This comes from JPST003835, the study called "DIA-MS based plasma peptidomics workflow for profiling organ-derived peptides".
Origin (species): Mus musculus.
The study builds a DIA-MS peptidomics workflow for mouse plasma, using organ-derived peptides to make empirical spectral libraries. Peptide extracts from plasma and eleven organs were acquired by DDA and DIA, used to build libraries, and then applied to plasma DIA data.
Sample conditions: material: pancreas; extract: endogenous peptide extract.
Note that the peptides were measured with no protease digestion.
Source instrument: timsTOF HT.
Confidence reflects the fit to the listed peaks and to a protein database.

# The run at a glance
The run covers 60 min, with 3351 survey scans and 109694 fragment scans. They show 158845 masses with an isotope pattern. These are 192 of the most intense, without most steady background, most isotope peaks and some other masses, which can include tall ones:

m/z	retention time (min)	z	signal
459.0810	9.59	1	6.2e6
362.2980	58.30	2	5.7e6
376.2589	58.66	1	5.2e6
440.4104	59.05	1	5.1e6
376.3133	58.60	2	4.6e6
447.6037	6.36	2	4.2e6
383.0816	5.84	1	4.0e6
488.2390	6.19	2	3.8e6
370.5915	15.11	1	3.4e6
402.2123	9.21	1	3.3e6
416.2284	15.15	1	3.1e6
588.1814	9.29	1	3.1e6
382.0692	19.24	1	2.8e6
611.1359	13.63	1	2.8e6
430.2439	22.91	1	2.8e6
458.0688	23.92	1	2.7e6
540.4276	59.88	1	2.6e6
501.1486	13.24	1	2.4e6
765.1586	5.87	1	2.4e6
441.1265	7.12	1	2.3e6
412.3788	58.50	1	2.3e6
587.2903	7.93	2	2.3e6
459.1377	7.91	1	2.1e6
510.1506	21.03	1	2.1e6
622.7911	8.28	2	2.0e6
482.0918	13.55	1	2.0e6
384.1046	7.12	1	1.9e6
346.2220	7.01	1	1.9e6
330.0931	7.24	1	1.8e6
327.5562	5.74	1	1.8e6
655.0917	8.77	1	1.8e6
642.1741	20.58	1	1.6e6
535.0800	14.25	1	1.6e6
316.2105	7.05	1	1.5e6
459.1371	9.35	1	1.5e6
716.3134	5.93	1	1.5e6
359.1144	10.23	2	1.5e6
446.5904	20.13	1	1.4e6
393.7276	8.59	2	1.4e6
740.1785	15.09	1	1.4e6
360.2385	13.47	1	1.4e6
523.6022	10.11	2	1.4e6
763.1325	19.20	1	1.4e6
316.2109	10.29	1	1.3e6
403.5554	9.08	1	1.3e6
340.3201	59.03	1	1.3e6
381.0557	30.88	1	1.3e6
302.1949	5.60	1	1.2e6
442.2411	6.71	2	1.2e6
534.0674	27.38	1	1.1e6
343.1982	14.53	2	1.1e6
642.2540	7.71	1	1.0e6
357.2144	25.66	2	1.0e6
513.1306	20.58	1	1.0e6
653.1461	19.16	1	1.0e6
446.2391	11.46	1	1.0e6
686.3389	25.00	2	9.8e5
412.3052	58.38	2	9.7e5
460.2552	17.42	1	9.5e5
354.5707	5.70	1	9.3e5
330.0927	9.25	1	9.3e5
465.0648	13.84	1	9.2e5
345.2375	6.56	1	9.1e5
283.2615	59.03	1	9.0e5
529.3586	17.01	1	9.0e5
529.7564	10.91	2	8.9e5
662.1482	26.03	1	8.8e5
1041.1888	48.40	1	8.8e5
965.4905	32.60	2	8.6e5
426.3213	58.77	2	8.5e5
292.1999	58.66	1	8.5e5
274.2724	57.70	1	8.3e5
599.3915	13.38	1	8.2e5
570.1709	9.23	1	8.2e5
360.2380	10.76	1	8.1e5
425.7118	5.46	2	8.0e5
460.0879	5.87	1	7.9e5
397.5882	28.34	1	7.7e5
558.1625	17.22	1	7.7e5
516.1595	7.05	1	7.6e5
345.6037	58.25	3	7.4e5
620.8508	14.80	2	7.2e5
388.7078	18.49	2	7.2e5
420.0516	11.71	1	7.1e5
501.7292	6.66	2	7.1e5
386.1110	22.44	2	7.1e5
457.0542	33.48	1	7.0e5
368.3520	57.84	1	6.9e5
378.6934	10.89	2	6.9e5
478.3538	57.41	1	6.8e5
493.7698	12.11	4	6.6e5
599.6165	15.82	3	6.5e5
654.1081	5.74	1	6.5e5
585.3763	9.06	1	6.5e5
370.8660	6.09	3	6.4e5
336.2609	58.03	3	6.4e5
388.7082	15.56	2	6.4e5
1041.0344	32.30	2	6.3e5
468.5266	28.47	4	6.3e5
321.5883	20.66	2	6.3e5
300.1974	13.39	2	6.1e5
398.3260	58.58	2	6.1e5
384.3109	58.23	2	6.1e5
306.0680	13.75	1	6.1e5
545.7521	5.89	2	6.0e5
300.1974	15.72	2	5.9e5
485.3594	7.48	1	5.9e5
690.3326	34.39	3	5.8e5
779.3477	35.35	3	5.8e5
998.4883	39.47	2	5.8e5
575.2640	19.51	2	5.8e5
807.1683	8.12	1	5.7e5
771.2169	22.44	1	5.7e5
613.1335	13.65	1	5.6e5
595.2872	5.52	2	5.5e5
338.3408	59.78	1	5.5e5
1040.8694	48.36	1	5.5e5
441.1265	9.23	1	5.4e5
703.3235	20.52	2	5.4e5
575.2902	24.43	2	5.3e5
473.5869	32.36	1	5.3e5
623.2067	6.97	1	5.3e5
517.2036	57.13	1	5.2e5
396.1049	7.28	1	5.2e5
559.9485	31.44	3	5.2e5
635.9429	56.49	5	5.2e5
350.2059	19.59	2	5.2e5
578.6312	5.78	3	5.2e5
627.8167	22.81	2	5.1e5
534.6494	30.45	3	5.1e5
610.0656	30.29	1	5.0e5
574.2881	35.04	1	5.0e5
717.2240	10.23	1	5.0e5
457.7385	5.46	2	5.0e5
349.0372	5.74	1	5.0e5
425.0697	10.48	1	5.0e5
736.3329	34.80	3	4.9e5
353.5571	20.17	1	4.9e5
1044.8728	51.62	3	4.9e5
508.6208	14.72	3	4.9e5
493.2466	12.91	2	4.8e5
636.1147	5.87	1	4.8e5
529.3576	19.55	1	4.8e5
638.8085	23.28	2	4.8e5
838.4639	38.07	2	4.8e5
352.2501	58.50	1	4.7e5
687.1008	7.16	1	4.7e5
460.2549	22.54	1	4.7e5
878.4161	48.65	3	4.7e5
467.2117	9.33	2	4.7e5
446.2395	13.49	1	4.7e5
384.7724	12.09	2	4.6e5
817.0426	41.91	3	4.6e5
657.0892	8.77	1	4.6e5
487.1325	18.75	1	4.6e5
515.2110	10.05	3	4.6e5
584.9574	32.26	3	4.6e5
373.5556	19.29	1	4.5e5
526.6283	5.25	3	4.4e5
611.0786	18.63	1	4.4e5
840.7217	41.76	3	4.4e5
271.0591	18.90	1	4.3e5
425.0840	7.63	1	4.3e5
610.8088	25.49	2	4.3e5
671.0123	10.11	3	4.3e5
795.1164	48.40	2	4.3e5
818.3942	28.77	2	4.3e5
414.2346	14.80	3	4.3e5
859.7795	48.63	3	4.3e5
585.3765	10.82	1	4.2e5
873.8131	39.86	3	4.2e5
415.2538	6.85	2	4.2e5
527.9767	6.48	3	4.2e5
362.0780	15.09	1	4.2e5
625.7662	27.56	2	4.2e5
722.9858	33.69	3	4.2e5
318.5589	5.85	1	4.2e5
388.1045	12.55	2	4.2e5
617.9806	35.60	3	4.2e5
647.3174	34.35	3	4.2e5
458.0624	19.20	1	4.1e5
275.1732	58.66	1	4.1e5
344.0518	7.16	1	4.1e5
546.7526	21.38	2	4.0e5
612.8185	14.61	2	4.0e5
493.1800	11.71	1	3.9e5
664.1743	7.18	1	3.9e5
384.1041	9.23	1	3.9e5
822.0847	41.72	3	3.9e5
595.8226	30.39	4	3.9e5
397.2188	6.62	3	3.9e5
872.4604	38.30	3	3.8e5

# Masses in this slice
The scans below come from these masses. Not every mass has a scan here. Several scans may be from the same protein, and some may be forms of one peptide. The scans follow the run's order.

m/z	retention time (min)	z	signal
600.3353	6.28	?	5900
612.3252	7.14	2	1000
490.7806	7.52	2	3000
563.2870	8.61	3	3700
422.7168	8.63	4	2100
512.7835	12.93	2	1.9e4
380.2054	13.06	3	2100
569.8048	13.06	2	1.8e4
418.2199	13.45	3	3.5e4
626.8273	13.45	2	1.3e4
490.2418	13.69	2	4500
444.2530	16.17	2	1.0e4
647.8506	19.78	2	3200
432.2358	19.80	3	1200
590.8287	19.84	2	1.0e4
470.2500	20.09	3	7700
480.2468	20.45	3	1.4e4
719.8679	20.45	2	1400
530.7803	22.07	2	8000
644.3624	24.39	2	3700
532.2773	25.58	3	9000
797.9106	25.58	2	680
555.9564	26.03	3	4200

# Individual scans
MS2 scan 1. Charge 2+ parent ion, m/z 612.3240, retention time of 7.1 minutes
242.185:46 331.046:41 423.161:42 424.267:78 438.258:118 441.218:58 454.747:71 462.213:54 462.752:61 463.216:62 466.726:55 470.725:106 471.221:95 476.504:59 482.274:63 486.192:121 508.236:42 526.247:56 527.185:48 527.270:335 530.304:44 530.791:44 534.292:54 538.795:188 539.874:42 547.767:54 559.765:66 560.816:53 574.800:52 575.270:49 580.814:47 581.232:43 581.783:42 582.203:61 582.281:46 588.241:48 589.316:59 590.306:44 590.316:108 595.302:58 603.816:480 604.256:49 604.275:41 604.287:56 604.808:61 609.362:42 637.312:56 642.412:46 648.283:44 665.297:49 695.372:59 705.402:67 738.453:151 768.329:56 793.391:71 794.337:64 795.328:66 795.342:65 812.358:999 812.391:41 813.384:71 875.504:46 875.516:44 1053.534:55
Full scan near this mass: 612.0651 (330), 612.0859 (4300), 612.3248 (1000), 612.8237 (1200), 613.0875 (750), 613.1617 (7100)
Likeliest peptide: GIIKPGATHSNE
Confidence: firm
Competing matches: none in contention
Source protein: Inactive pancreatic lipase-related protein 1 (Pnliprp1, Q5BKQ4)
Annotation: 242.19 int(IK) | 438.26 b9²⁺ | 462.21 y9-NH3²⁺ | 470.73 y9²⁺ | 486.19 y4 | 527.27 y10²⁺ | 538.80 b11²⁺ | 574.80 y11-H2O²⁺ | 603.82 p-NH3²⁺ | 738.45 b8 | 794.34 y8-H2O | 795.33 y8-NH3 | 795.34 y8-H2O 13C | 812.36 y8 | 875.50 b9 | 1053.53 y10

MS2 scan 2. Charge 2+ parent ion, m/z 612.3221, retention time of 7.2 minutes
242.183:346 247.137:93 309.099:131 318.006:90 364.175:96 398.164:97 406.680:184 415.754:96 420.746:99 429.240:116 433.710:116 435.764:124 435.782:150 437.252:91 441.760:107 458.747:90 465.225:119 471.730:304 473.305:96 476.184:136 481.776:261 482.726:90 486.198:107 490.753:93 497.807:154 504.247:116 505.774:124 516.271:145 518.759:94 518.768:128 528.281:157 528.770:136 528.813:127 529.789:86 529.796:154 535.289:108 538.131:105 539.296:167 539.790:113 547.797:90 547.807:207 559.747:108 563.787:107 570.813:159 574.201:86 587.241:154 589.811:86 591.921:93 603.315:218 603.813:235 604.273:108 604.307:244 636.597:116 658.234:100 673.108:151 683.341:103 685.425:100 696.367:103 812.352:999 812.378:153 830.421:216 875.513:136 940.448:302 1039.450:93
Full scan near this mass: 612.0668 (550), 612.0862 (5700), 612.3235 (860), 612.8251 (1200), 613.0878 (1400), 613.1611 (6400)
The same precursor as scan 1 and at about the same time. The peaks in common include that scan's b9, y4 and y8.
Likeliest peptide: GIIKPGATHSNE
Confidence: firm
Competing matches: none in contention
Source protein: Inactive pancreatic lipase-related protein 1 (Pnliprp1, Q5BKQ4)
Annotation: 398.16 y8-NH3²⁺ | 406.68 y8²⁺ | 481.78 b10²⁺ | 486.20 y4 | 518.76 y10-NH3²⁺ | 529.79 b11-H2O²⁺ | 587.24 y5 | 603.32 p-H2O²⁺ | 603.81 p-NH3²⁺ | 812.35 y8 | 875.51 b9 | 940.45 y9

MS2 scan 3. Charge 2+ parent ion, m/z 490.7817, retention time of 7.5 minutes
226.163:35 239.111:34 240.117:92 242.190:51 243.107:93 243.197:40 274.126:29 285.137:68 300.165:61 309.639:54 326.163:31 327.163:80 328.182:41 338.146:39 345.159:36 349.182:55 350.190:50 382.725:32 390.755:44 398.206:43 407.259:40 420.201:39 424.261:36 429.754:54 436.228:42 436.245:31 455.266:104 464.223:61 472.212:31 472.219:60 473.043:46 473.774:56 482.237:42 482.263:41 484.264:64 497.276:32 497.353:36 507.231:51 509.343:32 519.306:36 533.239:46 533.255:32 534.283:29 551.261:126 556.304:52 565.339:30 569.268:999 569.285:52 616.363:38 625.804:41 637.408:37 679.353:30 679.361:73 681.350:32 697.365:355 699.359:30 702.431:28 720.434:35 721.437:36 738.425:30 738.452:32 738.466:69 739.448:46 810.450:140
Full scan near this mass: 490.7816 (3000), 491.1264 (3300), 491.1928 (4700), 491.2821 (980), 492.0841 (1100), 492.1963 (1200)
Against scan 2, this peptide measures about 243.08 Da lighter. Moved by the same mass, divided by the ion's charge: scan 2's y8 to 569.27 (y6 here), y8²⁺ to 285.14 (y6²⁺ here), y9 to 697.37 (y7 here).
Likeliest peptide: GIIKPGATHS
Confidence: firm
Competing matches: none in contention
Source protein: Inactive pancreatic lipase-related protein 1 (Pnliprp1, Q5BKQ4)
Annotation: 243.11 y2 | 285.14 y6²⁺ | 349.18 y7²⁺ | 464.22 int(PGATH) | 472.21 y5 | 482.26 p-NH3²⁺ | 509.34 b5 | 551.26 y6-H2O | 569.27 y6 | 637.41 b7 | 679.35 y7-H2O | 697.37 y7 | 720.43 b8-H2O | 721.44 b8-NH3 | 738.45 b8 | 810.45 y8

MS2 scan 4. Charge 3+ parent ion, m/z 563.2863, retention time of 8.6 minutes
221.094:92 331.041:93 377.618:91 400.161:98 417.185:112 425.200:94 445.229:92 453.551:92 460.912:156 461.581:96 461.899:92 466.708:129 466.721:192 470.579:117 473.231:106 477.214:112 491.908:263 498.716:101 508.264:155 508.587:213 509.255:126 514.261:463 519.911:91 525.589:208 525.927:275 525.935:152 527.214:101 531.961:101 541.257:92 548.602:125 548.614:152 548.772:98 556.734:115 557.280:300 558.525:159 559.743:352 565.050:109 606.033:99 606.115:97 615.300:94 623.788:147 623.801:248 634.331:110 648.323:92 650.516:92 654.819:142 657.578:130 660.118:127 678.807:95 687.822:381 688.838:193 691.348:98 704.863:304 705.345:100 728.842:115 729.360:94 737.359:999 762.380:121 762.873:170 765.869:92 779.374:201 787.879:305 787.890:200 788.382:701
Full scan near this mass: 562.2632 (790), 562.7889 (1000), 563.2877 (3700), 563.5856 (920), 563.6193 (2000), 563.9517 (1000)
Likeliest peptide: ITVQKGEERTEHNF
Confidence: firm
Competing matches: none in contention
Source protein: Inactive pancreatic lipase-related protein 1 (Pnliprp1, Q5BKQ4)
Annotation: 400.16 y3-NH3 | 417.19 y3 | 466.72 y7²⁺ | 491.91 y12³⁺ | 525.59 y13³⁺ | 525.93 y13³⁺ 13C | 557.28 p-H2O³⁺ | 559.74 y9²⁺ | 623.79 y10²⁺ | 678.81 y11-H2O²⁺ | 687.82 y11²⁺ | 704.86 b12²⁺ | 728.84 y12-NH3²⁺ | 737.36 y12²⁺ | 779.37 y13-NH3²⁺ | 787.88 y13²⁺

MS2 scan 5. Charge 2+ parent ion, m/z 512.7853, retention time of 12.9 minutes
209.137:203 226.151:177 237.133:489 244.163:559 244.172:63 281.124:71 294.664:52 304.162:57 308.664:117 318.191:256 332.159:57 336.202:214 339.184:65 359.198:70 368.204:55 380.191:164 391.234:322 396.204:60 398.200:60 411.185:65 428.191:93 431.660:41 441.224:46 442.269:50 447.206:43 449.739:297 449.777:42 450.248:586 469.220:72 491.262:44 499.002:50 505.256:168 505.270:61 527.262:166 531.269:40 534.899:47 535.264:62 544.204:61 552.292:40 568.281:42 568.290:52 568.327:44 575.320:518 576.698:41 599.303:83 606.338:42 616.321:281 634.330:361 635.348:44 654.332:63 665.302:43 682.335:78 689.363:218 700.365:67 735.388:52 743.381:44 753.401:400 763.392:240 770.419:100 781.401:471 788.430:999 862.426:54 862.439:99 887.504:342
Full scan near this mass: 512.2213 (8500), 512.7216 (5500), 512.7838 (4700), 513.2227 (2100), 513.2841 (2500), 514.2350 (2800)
Likeliest peptide: HVVNPSFPK
Confidence: firm
Competing matches: none in contention
Source protein: Inactive pancreatic lipase-related protein 1 (Pnliprp1, Q5BKQ4)
Annotation: 209.14 a2 | 237.13 b2 | 244.16 y2 | 308.66 b6-H2O²⁺ | 318.19 b3-H2O | 332.16 int(PSF) | 336.20 b3 | 391.23 y3 | 398.20 int(VNPS) | 450.25 b4 | 575.32 y5 | 606.34 a6 | 616.32 b6-H2O | 634.33 b6 | 689.36 y6 | 753.40 a7 | 763.39 b7-H2O | 770.42 y7-H2O | 781.40 b7 | 788.43 y7 | 887.50 y8

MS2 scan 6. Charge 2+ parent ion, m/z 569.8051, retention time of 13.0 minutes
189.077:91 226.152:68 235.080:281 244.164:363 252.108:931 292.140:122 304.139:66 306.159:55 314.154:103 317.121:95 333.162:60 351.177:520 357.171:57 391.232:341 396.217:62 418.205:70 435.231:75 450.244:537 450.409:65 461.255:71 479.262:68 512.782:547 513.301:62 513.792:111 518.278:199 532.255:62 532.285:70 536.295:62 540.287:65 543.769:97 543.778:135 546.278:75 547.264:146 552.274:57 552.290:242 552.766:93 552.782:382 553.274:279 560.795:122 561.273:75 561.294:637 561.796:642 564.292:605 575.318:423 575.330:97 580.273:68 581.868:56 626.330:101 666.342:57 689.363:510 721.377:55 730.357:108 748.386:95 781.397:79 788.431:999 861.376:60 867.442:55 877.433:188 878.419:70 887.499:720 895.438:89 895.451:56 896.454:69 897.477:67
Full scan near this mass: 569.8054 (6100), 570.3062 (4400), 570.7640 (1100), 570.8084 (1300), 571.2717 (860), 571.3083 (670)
Relative to scan 5, this peptide measures about 114.04 Da heavier. The peaks in common include scan 5's y2, y3, y5, y6, y7 and y8. Shifted by that mass: that scan's b2 to 351.18 (b3 here), b3 to 450.24 (b4 here), b4 to 564.29 (b5 here), b7 to 895.44 (b8 here).
Likeliest peptide: NHVVNPSFPK
Confidence: firm
Competing matches: none in contention
Source protein: Inactive pancreatic lipase-related protein 1 (Pnliprp1, Q5BKQ4)
Annotation: 235.08 b2-NH3 | 244.16 y2 | 252.11 b2 | 333.16 b3-H2O | 351.18 b3 | 391.23 y3 | 450.24 b4 | 512.78 y9²⁺ | 536.30 a5 | 546.28 b5-H2O | 547.26 b5-NH3 | 560.80 p-H2O²⁺ | 561.29 p-NH3²⁺ | 561.80 p-NH3²⁺ 13C | 564.29 b5 | 575.32 y5 | 689.36 y6 | 730.36 b7-H2O | 788.43 y7 | 867.44 a8 | 877.43 b8-H2O | 878.42 b8-NH3 | 887.50 y8 | 895.44 b8

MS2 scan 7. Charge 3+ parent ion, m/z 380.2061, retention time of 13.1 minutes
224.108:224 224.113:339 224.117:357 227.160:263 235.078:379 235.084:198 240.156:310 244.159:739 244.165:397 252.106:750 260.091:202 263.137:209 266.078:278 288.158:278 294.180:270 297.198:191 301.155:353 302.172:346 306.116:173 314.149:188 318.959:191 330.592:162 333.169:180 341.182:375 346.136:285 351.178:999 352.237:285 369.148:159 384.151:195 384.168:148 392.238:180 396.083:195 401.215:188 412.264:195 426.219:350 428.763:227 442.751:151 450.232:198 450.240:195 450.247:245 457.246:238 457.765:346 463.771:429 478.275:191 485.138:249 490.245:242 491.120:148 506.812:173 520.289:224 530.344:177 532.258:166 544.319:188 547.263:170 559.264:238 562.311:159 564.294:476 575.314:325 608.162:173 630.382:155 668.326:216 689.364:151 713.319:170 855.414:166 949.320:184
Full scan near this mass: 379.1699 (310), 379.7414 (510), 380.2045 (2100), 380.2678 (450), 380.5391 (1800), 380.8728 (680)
The same neutral mass as scan 6, at another charge and at about the same time. Shared peaks include scan 6's b2, b3, b4, b5, y2, y5 and y6.
Likeliest peptide: NHVVNPSFPK
Confidence: firm
Competing matches: none in contention
Source protein: Inactive pancreatic lipase-related protein 1 (Pnliprp1, Q5BKQ4)
Annotation: 224.11 a2 | 235.08 b2-NH3 | 244.17 y2 | 252.11 b2 | 288.16 y5²⁺ | 333.17 b3-H2O | 351.18 b3 | 450.25 b4 | 478.28 y4 | 547.26 b5-NH3 | 564.29 b5 | 575.31 y5 | 689.36 y6

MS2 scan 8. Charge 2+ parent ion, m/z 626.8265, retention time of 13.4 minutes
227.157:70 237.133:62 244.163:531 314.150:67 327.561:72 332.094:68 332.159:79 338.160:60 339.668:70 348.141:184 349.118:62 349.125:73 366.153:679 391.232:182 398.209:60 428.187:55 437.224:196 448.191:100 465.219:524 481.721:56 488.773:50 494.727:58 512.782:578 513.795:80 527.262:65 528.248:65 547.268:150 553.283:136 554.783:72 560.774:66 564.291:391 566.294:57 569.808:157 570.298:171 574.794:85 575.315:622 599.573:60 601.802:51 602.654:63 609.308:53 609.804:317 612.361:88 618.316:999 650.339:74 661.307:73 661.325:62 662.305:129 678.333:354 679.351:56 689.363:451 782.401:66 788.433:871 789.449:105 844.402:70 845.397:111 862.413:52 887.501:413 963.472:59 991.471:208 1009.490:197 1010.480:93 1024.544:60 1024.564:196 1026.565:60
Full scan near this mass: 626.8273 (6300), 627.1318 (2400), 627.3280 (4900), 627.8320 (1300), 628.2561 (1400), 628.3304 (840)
Relative to scan 7, this peptide measures about 114.04 Da heavier. Shared peaks include that scan's y2, y5 and y6. Moved by the same mass: that scan's b2 to 366.15 (b3 here), b3 to 465.22 (b4 here), b4 to 564.29 (b5 here), b5 to 678.33 (b6 here).
Likeliest peptide: NNHVVNPSFPK
Confidence: firm
Competing matches: none in contention
Source protein: Inactive pancreatic lipase-related protein 1 (Pnliprp1, Q5BKQ4)
Annotation: 244.16 y2 | 314.15 int(PSF-H2O) | 332.16 int(PSF) | 338.16 a3 | 339.67 b6²⁺ | 348.14 b3-H2O | 349.13 b3-NH3 | 366.15 b3 | 391.23 y3 | 437.22 a4 | 448.19 b4-NH3 | 465.22 b4 | 512.78 y9²⁺ | 547.27 b5-NH3 | 564.29 b5 | 569.81 y10²⁺ | 575.32 y5 | 618.32 p-NH3²⁺ | 650.34 a6 | 661.31 b6-NH3 | 678.33 b6 | 689.36 y6 | 788.43 y7 | 844.40 b8-H2O | 845.40 b8-NH3 | 862.41 b8 | 887.50 y8 | 991.47 b9-H2O | 1009.49 b9 | 1024.56 y9

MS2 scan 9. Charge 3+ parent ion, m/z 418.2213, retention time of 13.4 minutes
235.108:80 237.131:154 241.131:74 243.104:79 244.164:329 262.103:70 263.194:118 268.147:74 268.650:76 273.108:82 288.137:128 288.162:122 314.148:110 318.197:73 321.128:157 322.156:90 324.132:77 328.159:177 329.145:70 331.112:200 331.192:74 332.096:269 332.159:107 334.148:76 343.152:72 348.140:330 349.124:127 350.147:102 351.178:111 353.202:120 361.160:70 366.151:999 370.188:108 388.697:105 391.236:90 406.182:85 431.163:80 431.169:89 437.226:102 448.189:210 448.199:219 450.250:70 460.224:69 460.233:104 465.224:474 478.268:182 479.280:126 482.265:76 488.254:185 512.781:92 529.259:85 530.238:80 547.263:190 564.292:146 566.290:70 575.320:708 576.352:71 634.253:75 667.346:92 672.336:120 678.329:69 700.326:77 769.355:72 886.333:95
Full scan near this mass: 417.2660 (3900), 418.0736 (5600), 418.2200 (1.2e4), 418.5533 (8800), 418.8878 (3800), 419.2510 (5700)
Same neutral mass as scan 8, in a different charge state and at about the same time. Recurring here: that scan's b3, b4, b5, b6, y2, y3, y5 and y9²⁺.
Likeliest peptide: NNHVVNPSFPK
Confidence: firm
Competing matches: none in contention
Source protein: Inactive pancreatic lipase-related protein 1 (Pnliprp1, Q5BKQ4)
Annotation: 235.11 int(SF) | 244.16 y2 | 288.16 y5²⁺ | 314.15 int(PSF-H2O) | 332.16 int(PSF) | 348.14 b3-H2O | 349.12 b3-NH3 | 351.18 int(NHV) | 366.15 b3 | 391.24 y3 | 437.23 a4 | 448.19 b4-NH3 | 450.25 int(NHVV) | 465.22 b4 | 478.27 y4 | 512.78 y9²⁺ | 547.26 b5-NH3 | 564.29 b5 | 575.32 y5 | 672.34 y6-NH3 | 678.33 b6

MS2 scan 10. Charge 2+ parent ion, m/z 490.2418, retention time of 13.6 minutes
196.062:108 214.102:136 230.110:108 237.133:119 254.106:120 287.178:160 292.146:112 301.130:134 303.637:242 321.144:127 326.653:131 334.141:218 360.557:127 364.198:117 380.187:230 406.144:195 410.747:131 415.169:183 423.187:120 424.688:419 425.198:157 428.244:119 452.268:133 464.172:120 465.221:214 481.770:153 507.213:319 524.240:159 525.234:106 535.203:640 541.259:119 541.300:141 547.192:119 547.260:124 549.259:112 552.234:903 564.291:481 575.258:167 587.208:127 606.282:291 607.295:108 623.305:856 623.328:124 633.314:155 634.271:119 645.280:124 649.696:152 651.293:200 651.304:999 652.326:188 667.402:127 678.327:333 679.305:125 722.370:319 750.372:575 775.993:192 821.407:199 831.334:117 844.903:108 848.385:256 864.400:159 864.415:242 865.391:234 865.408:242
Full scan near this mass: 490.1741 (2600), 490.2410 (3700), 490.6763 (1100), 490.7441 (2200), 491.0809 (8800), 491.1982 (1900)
Likeliest peptide: WNNHVVNP
Confidence: firm
Competing matches: none in contention
Source protein: Inactive pancreatic lipase-related protein 1 (Pnliprp1, Q5BKQ4)
Annotation: 230.11 y2 | 301.13 b2 | 415.17 b3 | 428.24 y4 | 465.22 int(NNHV) | 524.24 a4 | 535.20 b4-NH3 | 552.23 b4 | 623.31 a5 | 634.27 b5-NH3 | 651.30 b5 | 750.37 b6 | 864.42 b7

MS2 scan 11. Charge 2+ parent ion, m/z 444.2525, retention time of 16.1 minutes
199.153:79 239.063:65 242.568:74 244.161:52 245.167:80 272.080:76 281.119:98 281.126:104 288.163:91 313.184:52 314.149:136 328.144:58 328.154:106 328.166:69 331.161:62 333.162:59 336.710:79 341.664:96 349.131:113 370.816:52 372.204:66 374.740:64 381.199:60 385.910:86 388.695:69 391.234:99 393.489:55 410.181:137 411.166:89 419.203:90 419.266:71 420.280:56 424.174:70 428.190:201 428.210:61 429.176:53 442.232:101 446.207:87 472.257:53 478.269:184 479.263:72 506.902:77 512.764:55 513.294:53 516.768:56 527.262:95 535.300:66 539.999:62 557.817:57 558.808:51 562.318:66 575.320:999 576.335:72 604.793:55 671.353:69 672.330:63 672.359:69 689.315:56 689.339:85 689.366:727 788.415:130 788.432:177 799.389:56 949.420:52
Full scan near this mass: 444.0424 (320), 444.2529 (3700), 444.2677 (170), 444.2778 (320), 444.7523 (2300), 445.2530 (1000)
Against scan 5, the neutral mass is about 137.07 Da lighter. Recurring here: that scan's y2, y3, y5, y6 and y7. Shifted by that mass: that scan's b4 to 313.18 (b3 here).
Likeliest peptide: VVNPSFPK
Confidence: firm
Competing matches: none in contention
Source protein: Inactive pancreatic lipase-related protein 1 (Pnliprp1, Q5BKQ4)
Annotation: 244.16 y2 | 288.16 y5²⁺ | 313.18 b3 | 391.23 y3 | 446.21 int(NPSF) | 478.27 y4 | 479.26 b5-H2O | 575.32 y5 | 671.35 y6-H2O | 672.33 y6-NH3 | 689.37 y6 | 788.43 y7

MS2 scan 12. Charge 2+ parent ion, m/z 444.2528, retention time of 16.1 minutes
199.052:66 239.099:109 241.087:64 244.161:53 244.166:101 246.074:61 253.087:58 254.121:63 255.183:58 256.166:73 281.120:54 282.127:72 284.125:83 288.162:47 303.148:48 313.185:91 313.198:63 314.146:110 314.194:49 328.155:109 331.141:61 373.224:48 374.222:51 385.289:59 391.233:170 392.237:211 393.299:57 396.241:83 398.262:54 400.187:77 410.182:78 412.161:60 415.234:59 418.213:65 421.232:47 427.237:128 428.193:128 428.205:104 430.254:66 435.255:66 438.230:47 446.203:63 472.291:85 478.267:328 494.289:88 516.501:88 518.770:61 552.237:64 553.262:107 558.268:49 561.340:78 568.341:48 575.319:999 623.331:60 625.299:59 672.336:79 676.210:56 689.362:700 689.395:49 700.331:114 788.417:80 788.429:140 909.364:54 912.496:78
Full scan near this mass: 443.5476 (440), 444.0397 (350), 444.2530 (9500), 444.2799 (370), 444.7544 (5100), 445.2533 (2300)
Same precursor as scan 11 and at about the same time. Shared peaks include that scan's b3, y2, y3, y4, y5, y5²⁺, y6 and y7.
Likeliest peptide: VVNPSFPK
Confidence: firm
Competing matches: none in contention
Source protein: Inactive pancreatic lipase-related protein 1 (Pnliprp1, Q5BKQ4)
Annotation: 244.17 y2 | 288.16 y5²⁺ | 313.19 b3 | 373.22 y3-H2O | 391.23 y3 | 435.26 p-H2O²⁺ | 446.20 int(NPSF) | 478.27 y4 | 575.32 y5 | 672.34 y6-NH3 | 689.36 y6 | 788.43 y7

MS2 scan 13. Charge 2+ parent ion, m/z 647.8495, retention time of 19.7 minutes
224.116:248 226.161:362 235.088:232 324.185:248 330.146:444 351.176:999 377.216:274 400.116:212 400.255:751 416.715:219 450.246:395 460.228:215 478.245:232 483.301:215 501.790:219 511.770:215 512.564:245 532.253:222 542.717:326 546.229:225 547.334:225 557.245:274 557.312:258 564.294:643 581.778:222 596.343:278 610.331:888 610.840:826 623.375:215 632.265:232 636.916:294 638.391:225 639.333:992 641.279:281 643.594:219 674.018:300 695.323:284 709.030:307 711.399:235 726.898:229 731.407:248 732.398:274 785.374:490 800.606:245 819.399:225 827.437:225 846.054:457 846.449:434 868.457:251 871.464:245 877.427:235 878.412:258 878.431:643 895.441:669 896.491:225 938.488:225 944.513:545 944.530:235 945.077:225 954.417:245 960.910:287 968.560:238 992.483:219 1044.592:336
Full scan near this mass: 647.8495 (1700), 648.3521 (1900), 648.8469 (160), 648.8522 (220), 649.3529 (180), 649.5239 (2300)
Against scan 7, the neutral mass is about 156.09 Da heavier. Shared peaks include scan 7's b3, b4 and b5. Moved by the same mass: scan 7's y2 to 400.26 (y4 here), y5 to 731.41 (y7 here).
Likeliest peptide: NHVVNPSFPKVG
Confidence: firm
Competing matches: none in contention
Source protein: Inactive pancreatic lipase-related protein 1 (Pnliprp1, Q5BKQ4)
Annotation: 224.12 a2 | 351.18 b3 | 400.26 y4 | 450.25 b4 | 564.29 b5 | 610.33 b11²⁺ | 639.33 p-NH3²⁺ | 731.41 y7 | 827.44 y8-H2O | 877.43 b8-H2O | 878.41 b8-NH3 | 895.44 b8 | 944.51 y9 | 992.48 b9

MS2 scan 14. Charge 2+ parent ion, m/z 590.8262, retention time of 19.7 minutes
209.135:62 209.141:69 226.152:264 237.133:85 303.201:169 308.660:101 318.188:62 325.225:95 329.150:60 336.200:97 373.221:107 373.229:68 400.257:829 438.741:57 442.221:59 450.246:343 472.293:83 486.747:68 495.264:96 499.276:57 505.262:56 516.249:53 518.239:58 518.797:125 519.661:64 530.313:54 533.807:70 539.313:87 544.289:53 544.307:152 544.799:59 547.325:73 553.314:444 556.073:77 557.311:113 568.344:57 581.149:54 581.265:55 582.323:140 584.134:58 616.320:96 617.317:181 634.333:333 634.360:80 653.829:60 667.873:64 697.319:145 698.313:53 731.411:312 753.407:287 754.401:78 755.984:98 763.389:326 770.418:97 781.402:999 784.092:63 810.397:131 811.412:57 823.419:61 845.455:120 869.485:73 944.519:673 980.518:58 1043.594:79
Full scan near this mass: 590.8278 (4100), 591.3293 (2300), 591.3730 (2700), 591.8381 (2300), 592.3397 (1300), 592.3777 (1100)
Against scan 13, the neutral mass is about 114.05 Da lighter. Recurring here: that scan's y4, y7 and y9. Shifted by that mass, divided by the ion's charge: that scan's b3 to 237.13 (b2 here), b4 to 336.20 (b3 here), b5 to 450.25 (b4 here), b8 to 781.40 (b7 here), b11²⁺ to 553.31 (b10²⁺ here).
Likeliest peptide: HVVNPSFPKVG
Confidence: firm
Competing matches: none in contention
Source protein: Inactive pancreatic lipase-related protein 1 (Pnliprp1, Q5BKQ4)
Annotation: 209.14 a2 | 237.13 b2 | 303.20 y3 | 308.66 b6-H2O²⁺ | 318.19 b3-H2O | 325.23 int(PKV) | 336.20 b3 | 373.22 int(FPK) | 400.26 y4 | 450.25 b4 | 472.29 int(FPKV) | 495.26 b9-NH3²⁺ | 544.31 b10-H2O²⁺ | 544.80 b10-NH3²⁺ | 547.33 y5 | 553.31 b10²⁺ | 557.31 int(PSFPK) | 582.32 p-NH3²⁺ | 616.32 b6-H2O | 634.33 b6 | 634.36 y6 | 731.41 y7 | 753.41 a7 | 763.39 b7-H2O | 781.40 b7 | 845.46 y8 | 944.52 y9 | 1043.59 y10

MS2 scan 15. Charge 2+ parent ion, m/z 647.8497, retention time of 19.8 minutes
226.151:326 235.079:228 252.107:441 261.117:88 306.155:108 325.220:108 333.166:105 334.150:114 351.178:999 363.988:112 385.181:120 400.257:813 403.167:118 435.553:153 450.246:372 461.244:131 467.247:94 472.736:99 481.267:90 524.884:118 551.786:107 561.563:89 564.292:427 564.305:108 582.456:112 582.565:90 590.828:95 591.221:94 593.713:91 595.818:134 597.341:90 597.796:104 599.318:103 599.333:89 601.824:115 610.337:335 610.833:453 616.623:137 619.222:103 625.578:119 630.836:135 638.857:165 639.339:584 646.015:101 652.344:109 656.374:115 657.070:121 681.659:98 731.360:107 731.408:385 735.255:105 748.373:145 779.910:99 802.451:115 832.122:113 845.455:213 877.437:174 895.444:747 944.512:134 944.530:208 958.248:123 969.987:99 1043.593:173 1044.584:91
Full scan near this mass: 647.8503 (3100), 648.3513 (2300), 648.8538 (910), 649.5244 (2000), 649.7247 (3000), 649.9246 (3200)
The same precursor as scan 13 and at about the same time. Recurring here: that scan's b3, b4, b5, b8, b11²⁺, y4, y7 and y9.
Likeliest peptide: NHVVNPSFPKVG
Confidence: firm
Competing matches: none in contention
Source protein: Inactive pancreatic lipase-related protein 1 (Pnliprp1, Q5BKQ4)
Annotation: 235.08 b2-NH3 | 252.11 b2 | 333.17 b3-H2O | 334.15 b3-NH3 | 351.18 b3 | 400.26 y4 | 450.25 b4 | 551.79 b10-H2O²⁺ | 564.29 b5 | 590.83 y11²⁺ | 601.82 b11-NH3²⁺ | 610.34 b11²⁺ | 639.34 p-NH3²⁺ | 656.37 int(PSFPKV) | 731.36 b7-NH3 | 731.41 y7 | 748.37 b7 | 845.46 y8 | 877.44 b8-H2O | 895.44 b8 | 944.51 y9 | 1043.59 y10

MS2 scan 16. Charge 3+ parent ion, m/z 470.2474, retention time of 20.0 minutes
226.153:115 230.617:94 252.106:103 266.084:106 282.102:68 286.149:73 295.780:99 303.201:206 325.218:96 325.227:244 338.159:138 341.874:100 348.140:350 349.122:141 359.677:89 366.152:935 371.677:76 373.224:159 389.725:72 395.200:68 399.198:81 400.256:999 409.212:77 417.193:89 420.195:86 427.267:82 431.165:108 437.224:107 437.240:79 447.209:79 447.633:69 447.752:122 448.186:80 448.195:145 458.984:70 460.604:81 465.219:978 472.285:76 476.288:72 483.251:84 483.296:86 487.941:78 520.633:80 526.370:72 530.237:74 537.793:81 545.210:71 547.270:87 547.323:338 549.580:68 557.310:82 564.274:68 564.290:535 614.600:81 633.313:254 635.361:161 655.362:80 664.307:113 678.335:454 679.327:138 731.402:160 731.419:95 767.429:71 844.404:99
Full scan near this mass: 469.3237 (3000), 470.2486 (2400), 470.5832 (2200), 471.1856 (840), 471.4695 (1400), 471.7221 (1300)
Relative to scan 15, the neutral mass is about 114.04 Da heavier. Shared peaks include that scan's y4 and y7. Shifted by that mass: scan 15's b2 to 366.15 (b3 here), b3 to 465.22 (b4 here), b4 to 564.29 (b5 here), b5 to 678.34 (b6 here).
Likeliest peptide: NNHVVNPSFPKVG
Confidence: firm
Competing matches: none in contention
Source protein: Inactive pancreatic lipase-related protein 1 (Pnliprp1, Q5BKQ4)
Annotation: 226.15 int(PK) | 252.11 int(NH) | 303.20 y3 | 338.16 a3 | 348.14 b3-H2O | 349.12 b3-NH3 | 366.15 b3 | 373.22 int(FPK) | 400.26 y4 | 437.22 a4 | 447.21 b4-H2O | 448.20 b4-NH3 | 465.22 b4 | 547.32 y5 | 557.31 int(PSFPK) | 564.29 b5 | 678.34 b6 | 731.40 y7 | 844.40 b8-H2O

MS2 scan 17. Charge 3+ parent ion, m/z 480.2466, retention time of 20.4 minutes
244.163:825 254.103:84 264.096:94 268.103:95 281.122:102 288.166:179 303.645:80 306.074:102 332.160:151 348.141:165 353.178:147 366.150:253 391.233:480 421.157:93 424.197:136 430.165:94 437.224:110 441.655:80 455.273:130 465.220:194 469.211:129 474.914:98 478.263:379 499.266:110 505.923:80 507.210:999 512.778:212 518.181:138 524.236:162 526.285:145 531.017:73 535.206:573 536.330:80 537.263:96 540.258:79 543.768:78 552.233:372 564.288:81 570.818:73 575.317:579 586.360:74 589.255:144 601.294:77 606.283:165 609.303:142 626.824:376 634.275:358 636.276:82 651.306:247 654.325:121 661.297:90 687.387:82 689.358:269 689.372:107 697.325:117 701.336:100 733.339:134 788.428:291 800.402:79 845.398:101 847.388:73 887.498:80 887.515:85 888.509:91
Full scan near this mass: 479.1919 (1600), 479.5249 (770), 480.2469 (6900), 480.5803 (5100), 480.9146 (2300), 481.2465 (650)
Against scan 9, this peptide measures about 186.08 Da heavier. Shared peaks include scan 9's y2, y3, y4, y5, y5²⁺ and y9²⁺. Moved by the same mass: that scan's b3 to 552.23 (b4 here), b4 to 651.31 (b5 here).
Likeliest peptide: WNNHVVNPSFPK
Confidence: firm
Competing matches: none in contention
Source protein: Inactive pancreatic lipase-related protein 1 (Pnliprp1, Q5BKQ4)
Annotation: 244.16 y2 | 268.10 b4-NH3²⁺ | 288.17 y5²⁺ | 332.16 int(PSF) | 366.15 int(NNH) | 391.23 y3 | 424.20 b7-NH3²⁺ | 465.22 int(NNHV) | 478.26 y4 | 512.78 y9²⁺ | 524.24 a4 | 535.21 b4-NH3 | 552.23 b4 | 575.32 y5 | 626.82 y11²⁺ | 634.28 b5-NH3 | 651.31 b5 | 689.36 y6 | 733.34 b6-NH3 | 788.43 y7 | 847.39 b7-NH3 | 887.50 y8 | 888.51 y8 13C

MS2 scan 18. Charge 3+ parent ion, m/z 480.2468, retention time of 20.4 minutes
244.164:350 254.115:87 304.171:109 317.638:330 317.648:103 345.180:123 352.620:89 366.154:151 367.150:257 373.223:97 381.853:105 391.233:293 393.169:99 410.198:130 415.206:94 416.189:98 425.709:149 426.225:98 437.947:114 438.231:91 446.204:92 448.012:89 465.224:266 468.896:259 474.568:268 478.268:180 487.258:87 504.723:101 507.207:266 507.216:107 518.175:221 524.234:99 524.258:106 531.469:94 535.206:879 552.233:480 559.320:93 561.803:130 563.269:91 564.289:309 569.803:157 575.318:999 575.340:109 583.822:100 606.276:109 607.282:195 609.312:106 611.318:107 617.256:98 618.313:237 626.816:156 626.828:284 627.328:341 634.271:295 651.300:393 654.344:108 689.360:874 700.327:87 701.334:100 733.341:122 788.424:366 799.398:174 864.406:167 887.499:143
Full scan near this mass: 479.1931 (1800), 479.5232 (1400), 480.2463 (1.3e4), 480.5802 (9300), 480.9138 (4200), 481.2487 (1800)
Same precursor as scan 17 and at about the same time. The peaks in common include that scan's y2, y3, y4, y5, y6, y7, y8 and y11²⁺.
Likeliest peptide: WNNHVVNPSFPK
Confidence: firm
Competing matches: none in contention
Source protein: Inactive pancreatic lipase-related protein 1 (Pnliprp1, Q5BKQ4)
Annotation: 244.16 y2 | 317.64 b5-NH3²⁺ | 345.18 y6²⁺ | 366.15 int(NNH) | 373.22 y3-H2O | 391.23 y3 | 446.20 int(NPSF) | 474.57 p-NH3³⁺ | 478.27 y4 | 524.23 a4 | 535.21 b4-NH3 | 552.23 b4 | 569.80 y10²⁺ | 575.32 y5 | 618.31 y11-NH3²⁺ | 626.83 y11²⁺ | 627.33 y11²⁺ 13C | 634.27 b5-NH3 | 651.30 b5 | 689.36 y6 | 733.34 b6-NH3 | 788.42 y7 | 864.41 b7 | 887.50 y8

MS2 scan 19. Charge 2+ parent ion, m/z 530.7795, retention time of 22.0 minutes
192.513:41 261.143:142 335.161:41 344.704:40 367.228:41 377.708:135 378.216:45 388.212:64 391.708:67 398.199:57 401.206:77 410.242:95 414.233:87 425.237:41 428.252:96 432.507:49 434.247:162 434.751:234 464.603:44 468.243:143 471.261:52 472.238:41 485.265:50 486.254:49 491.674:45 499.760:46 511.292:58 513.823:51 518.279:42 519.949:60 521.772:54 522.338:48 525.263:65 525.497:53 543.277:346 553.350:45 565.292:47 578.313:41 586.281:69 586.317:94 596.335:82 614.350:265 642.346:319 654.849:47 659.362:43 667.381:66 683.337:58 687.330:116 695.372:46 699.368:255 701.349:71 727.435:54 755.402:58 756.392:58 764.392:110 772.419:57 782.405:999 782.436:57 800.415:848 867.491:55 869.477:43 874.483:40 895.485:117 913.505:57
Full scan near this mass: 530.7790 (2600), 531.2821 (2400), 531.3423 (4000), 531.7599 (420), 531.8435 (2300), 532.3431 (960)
Likeliest peptide: DAKLDVGTIE
Confidence: firm
Competing matches: none in contention
Source protein: Inactive pancreatic lipase-related protein 1 (Pnliprp1, Q5BKQ4)
Annotation: 261.14 y2 | 391.71 b8-H2O²⁺ | 401.21 y4-H2O | 410.24 b4-H2O | 428.25 b4 | 518.28 y5 | 521.77 p-H2O²⁺ | 525.26 b5-H2O | 543.28 b5 | 614.35 a6 | 642.35 b6 | 699.37 b7 | 772.42 a8 | 782.41 b8-H2O | 800.42 b8 | 874.48 y8 | 895.49 b9-H2O | 913.51 b9

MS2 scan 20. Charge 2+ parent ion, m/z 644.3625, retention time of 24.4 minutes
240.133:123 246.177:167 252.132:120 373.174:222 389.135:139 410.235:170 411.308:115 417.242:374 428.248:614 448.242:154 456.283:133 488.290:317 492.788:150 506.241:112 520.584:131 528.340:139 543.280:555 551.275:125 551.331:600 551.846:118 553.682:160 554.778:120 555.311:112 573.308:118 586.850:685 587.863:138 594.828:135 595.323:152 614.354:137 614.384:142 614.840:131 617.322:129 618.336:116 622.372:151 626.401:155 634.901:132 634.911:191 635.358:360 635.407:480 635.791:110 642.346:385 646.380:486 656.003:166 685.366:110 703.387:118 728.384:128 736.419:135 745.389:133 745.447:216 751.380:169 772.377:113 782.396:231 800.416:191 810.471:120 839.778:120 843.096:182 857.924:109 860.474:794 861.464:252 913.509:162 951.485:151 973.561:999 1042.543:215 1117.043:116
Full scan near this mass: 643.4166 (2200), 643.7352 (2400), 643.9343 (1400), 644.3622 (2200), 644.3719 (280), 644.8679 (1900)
Compared with scan 19, this peptide measures about 227.17 Da heavier. Recurring here: scan 19's b4, b5, b6, b8 and b9. Shifted by that mass: scan 19's y5 to 745.45 (y7 here).
Likeliest peptide: DAKLDVGTIEKV
Confidence: firm
Competing matches: none in contention
Source protein: Inactive pancreatic lipase-related protein 1 (Pnliprp1, Q5BKQ4)
Annotation: 373.17 int(DVGT) | 428.25 b4 | 456.28 int(KLDV) | 543.28 b5 | 551.33 y10²⁺ | 586.85 y11²⁺ | 614.35 a6 | 635.36 p-H2O²⁺ | 642.35 b6 | 646.38 y6 | 745.45 y7 | 800.42 b8 | 860.47 y8 | 913.51 b9 | 973.56 y9 | 1042.54 b10

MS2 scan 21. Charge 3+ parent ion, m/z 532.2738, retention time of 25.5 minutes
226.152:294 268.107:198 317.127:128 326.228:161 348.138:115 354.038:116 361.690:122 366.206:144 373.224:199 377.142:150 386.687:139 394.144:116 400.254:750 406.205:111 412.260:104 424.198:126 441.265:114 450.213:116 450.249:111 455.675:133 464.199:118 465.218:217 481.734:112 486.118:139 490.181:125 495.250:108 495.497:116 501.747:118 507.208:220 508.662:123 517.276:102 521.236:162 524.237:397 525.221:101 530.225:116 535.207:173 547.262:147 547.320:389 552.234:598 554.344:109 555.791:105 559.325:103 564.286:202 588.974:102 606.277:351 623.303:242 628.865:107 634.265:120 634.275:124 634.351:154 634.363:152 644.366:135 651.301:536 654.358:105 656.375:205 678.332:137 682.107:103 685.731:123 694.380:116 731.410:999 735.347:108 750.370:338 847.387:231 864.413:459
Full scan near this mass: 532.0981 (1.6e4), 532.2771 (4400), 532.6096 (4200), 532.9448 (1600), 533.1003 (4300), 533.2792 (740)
Compared with scan 18, this peptide measures about 156.08 Da heavier. The peaks in common include scan 18's b4, b5 and b7. Moved by the same mass: that scan's y2 to 400.25 (y4 here), y3 to 547.32 (y5 here), y4 to 634.35 (y6 here), y5 to 731.41 (y7 here).
Likeliest peptide: WNNHVVNPSFPKVG
Confidence: firm
Competing matches: none in contention
Source protein: Inactive pancreatic lipase-related protein 1 (Pnliprp1, Q5BKQ4)
Annotation: 268.11 b4-NH3²⁺ | 366.21 y7²⁺ | 373.22 int(FPK) | 400.25 y4 | 424.20 b7-NH3²⁺ | 450.25 int(NHVV) | 465.22 int(NNHV) | 524.24 a4 | 535.21 b4-NH3 | 547.32 y5 | 552.23 b4 | 623.30 a5 | 634.28 b5-NH3 | 634.35 y6 | 651.30 b5 | 656.38 int(PSFPKV) | 731.41 y7 | 750.37 b6 | 847.39 b7-NH3 | 864.41 b7

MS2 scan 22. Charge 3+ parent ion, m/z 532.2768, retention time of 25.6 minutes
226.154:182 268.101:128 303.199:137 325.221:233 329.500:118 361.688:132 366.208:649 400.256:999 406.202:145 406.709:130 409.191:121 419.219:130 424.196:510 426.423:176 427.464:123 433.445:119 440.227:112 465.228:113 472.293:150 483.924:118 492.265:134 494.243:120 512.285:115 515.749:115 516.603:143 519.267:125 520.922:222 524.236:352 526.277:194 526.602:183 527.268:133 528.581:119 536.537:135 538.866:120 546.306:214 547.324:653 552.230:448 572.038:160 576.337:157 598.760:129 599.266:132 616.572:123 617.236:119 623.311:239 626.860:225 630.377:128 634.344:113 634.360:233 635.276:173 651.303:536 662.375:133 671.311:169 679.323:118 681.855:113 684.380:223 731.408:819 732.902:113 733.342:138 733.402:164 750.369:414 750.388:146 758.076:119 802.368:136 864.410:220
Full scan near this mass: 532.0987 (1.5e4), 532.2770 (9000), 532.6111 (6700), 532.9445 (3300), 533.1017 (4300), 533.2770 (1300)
Same precursor as scan 21 and at about the same time. Shared peaks include scan 21's b5, b6, b7, y4, y5, y6, y7 and y7²⁺.
Likeliest peptide: WNNHVVNPSFPKVG
Confidence: firm
Competing matches: none in contention
Source protein: Inactive pancreatic lipase-related protein 1 (Pnliprp1, Q5BKQ4)
Annotation: 226.15 int(PK) | 303.20 y3 | 325.22 int(PKV) | 366.21 y7²⁺ | 400.26 y4 | 424.20 b7-NH3²⁺ | 472.29 int(FPKV) | 515.75 b9-H2O²⁺ | 524.24 a4 | 526.28 p-H2O³⁺ | 526.60 p-NH3³⁺ | 547.32 y5 | 552.23 b4 | 634.36 y6 | 651.30 b5 | 731.41 y7 | 733.34 b6-NH3 | 750.37 b6 | 864.41 b7

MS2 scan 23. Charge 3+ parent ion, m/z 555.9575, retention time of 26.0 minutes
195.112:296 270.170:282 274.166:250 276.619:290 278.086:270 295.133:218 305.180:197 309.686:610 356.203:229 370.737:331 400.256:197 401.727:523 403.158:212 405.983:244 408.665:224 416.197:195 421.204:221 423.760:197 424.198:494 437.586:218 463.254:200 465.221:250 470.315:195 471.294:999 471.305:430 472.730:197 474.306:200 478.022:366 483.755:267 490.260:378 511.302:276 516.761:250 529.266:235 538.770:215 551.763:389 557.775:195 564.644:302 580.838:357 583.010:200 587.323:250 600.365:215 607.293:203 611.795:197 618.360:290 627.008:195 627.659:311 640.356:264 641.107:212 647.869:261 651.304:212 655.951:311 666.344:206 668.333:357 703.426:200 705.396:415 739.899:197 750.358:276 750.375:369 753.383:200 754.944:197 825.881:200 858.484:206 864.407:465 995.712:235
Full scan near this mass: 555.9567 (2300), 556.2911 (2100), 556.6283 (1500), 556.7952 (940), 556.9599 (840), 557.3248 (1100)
Compared with scan 22, this peptide measures about 71.04 Da heavier. Recurring here: that scan's b5, b6 and b7. Shifted by that mass, divided by the ion's charge: scan 22's y4 to 471.29 (y5 here), y5 to 618.36 (y6 here), y6 to 705.40 (y7 here), y7²⁺ to 401.73 (y8²⁺ here).
Likeliest peptide: WNNHVVNPSFPKVGA
Confidence: firm
Competing matches: none in contention
Source protein: Inactive pancreatic lipase-related protein 1 (Pnliprp1, Q5BKQ4)
Annotation: 276.62 b4²⁺ | 309.69 y6²⁺ | 401.73 y8²⁺ | 424.20 b7-NH3²⁺ | 465.22 int(NNHV) | 471.29 y5 | 472.73 b8-NH3²⁺ | 618.36 y6 | 651.30 b5 | 705.40 y7 | 750.38 b6 | 864.41 b7

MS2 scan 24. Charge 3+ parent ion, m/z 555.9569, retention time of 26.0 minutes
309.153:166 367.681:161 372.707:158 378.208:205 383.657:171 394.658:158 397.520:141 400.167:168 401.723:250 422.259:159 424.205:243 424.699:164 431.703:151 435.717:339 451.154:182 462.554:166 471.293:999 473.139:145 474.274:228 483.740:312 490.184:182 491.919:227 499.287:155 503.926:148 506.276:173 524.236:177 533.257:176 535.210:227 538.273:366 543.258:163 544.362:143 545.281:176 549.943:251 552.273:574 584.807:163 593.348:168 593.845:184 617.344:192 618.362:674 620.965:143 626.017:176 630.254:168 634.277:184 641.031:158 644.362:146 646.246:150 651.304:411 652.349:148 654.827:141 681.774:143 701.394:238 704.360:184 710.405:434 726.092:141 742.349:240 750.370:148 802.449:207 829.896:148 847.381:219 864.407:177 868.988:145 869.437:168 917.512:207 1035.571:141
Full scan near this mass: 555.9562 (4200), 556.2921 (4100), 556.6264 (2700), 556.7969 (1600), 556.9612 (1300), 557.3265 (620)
Same precursor as scan 23 and at about the same time. The peaks in common include that scan's b5, b6, b7, y5, y6 and y8²⁺.
Likeliest peptide: WNNHVVNPSFPKVGA
Confidence: good
Competing matches: none in contention
Source protein: Inactive pancreatic lipase-related protein 1 (Pnliprp1, Q5BKQ4)
Annotation: 401.72 y8²⁺ | 471.29 y5 | 499.29 y10-H2O²⁺ | 535.21 b4-NH3 | 549.94 p-H2O³⁺ | 617.34 y12-H2O²⁺ | 618.36 y6 | 634.28 b5-NH3 | 651.30 b5 | 750.37 b6 | 802.45 y8 | 847.38 b7-NH3 | 864.41 b7

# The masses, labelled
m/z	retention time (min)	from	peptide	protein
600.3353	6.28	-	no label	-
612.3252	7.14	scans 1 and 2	GIIKPGATHSNE	Pnliprp1
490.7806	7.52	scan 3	GIIKPGATHS	Pnliprp1
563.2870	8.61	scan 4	ITVQKGEERTEHNF	Pnliprp1
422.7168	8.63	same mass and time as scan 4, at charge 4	ITVQKGEERTEHNF	Pnliprp1
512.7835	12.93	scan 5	HVVNPSFPK	Pnliprp1
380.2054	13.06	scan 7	NHVVNPSFPK	Pnliprp1
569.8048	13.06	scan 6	NHVVNPSFPK	Pnliprp1
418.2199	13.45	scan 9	NNHVVNPSFPK	Pnliprp1
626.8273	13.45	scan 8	NNHVVNPSFPK	Pnliprp1
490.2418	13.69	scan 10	WNNHVVNP	Pnliprp1
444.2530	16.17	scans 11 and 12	VVNPSFPK	Pnliprp1
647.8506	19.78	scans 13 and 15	NHVVNPSFPKVG	Pnliprp1
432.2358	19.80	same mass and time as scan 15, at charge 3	NHVVNPSFPKVG	Pnliprp1
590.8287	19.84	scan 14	HVVNPSFPKVG	Pnliprp1
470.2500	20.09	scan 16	NNHVVNPSFPKVG	Pnliprp1
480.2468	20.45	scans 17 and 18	WNNHVVNPSFPK	Pnliprp1
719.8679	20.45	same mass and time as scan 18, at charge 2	WNNHVVNPSFPK	Pnliprp1
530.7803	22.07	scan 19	DAKLDVGTIE	Pnliprp1
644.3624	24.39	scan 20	DAKLDVGTIEKV	Pnliprp1
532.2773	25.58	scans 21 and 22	WNNHVVNPSFPKVG	Pnliprp1
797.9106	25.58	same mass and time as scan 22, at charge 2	WNNHVVNPSFPKVG	Pnliprp1
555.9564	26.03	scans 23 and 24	WNNHVVNPSFPKVGA	Pnliprp1

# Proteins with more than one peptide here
- Scans 1, 2, 3, 4, 5, 6, 7, 8, 9, 10, 11, 12, 13, 14, 15, 16, 17, 18, 19, 20, 21, 22, 23 and 24: 16 peptides of Inactive pancreatic lipase-related protein 1 (Pnliprp1, Q5BKQ4). These scans cover residues 392-403, 405-416, 420-434 and 437-450 of its 473 residues.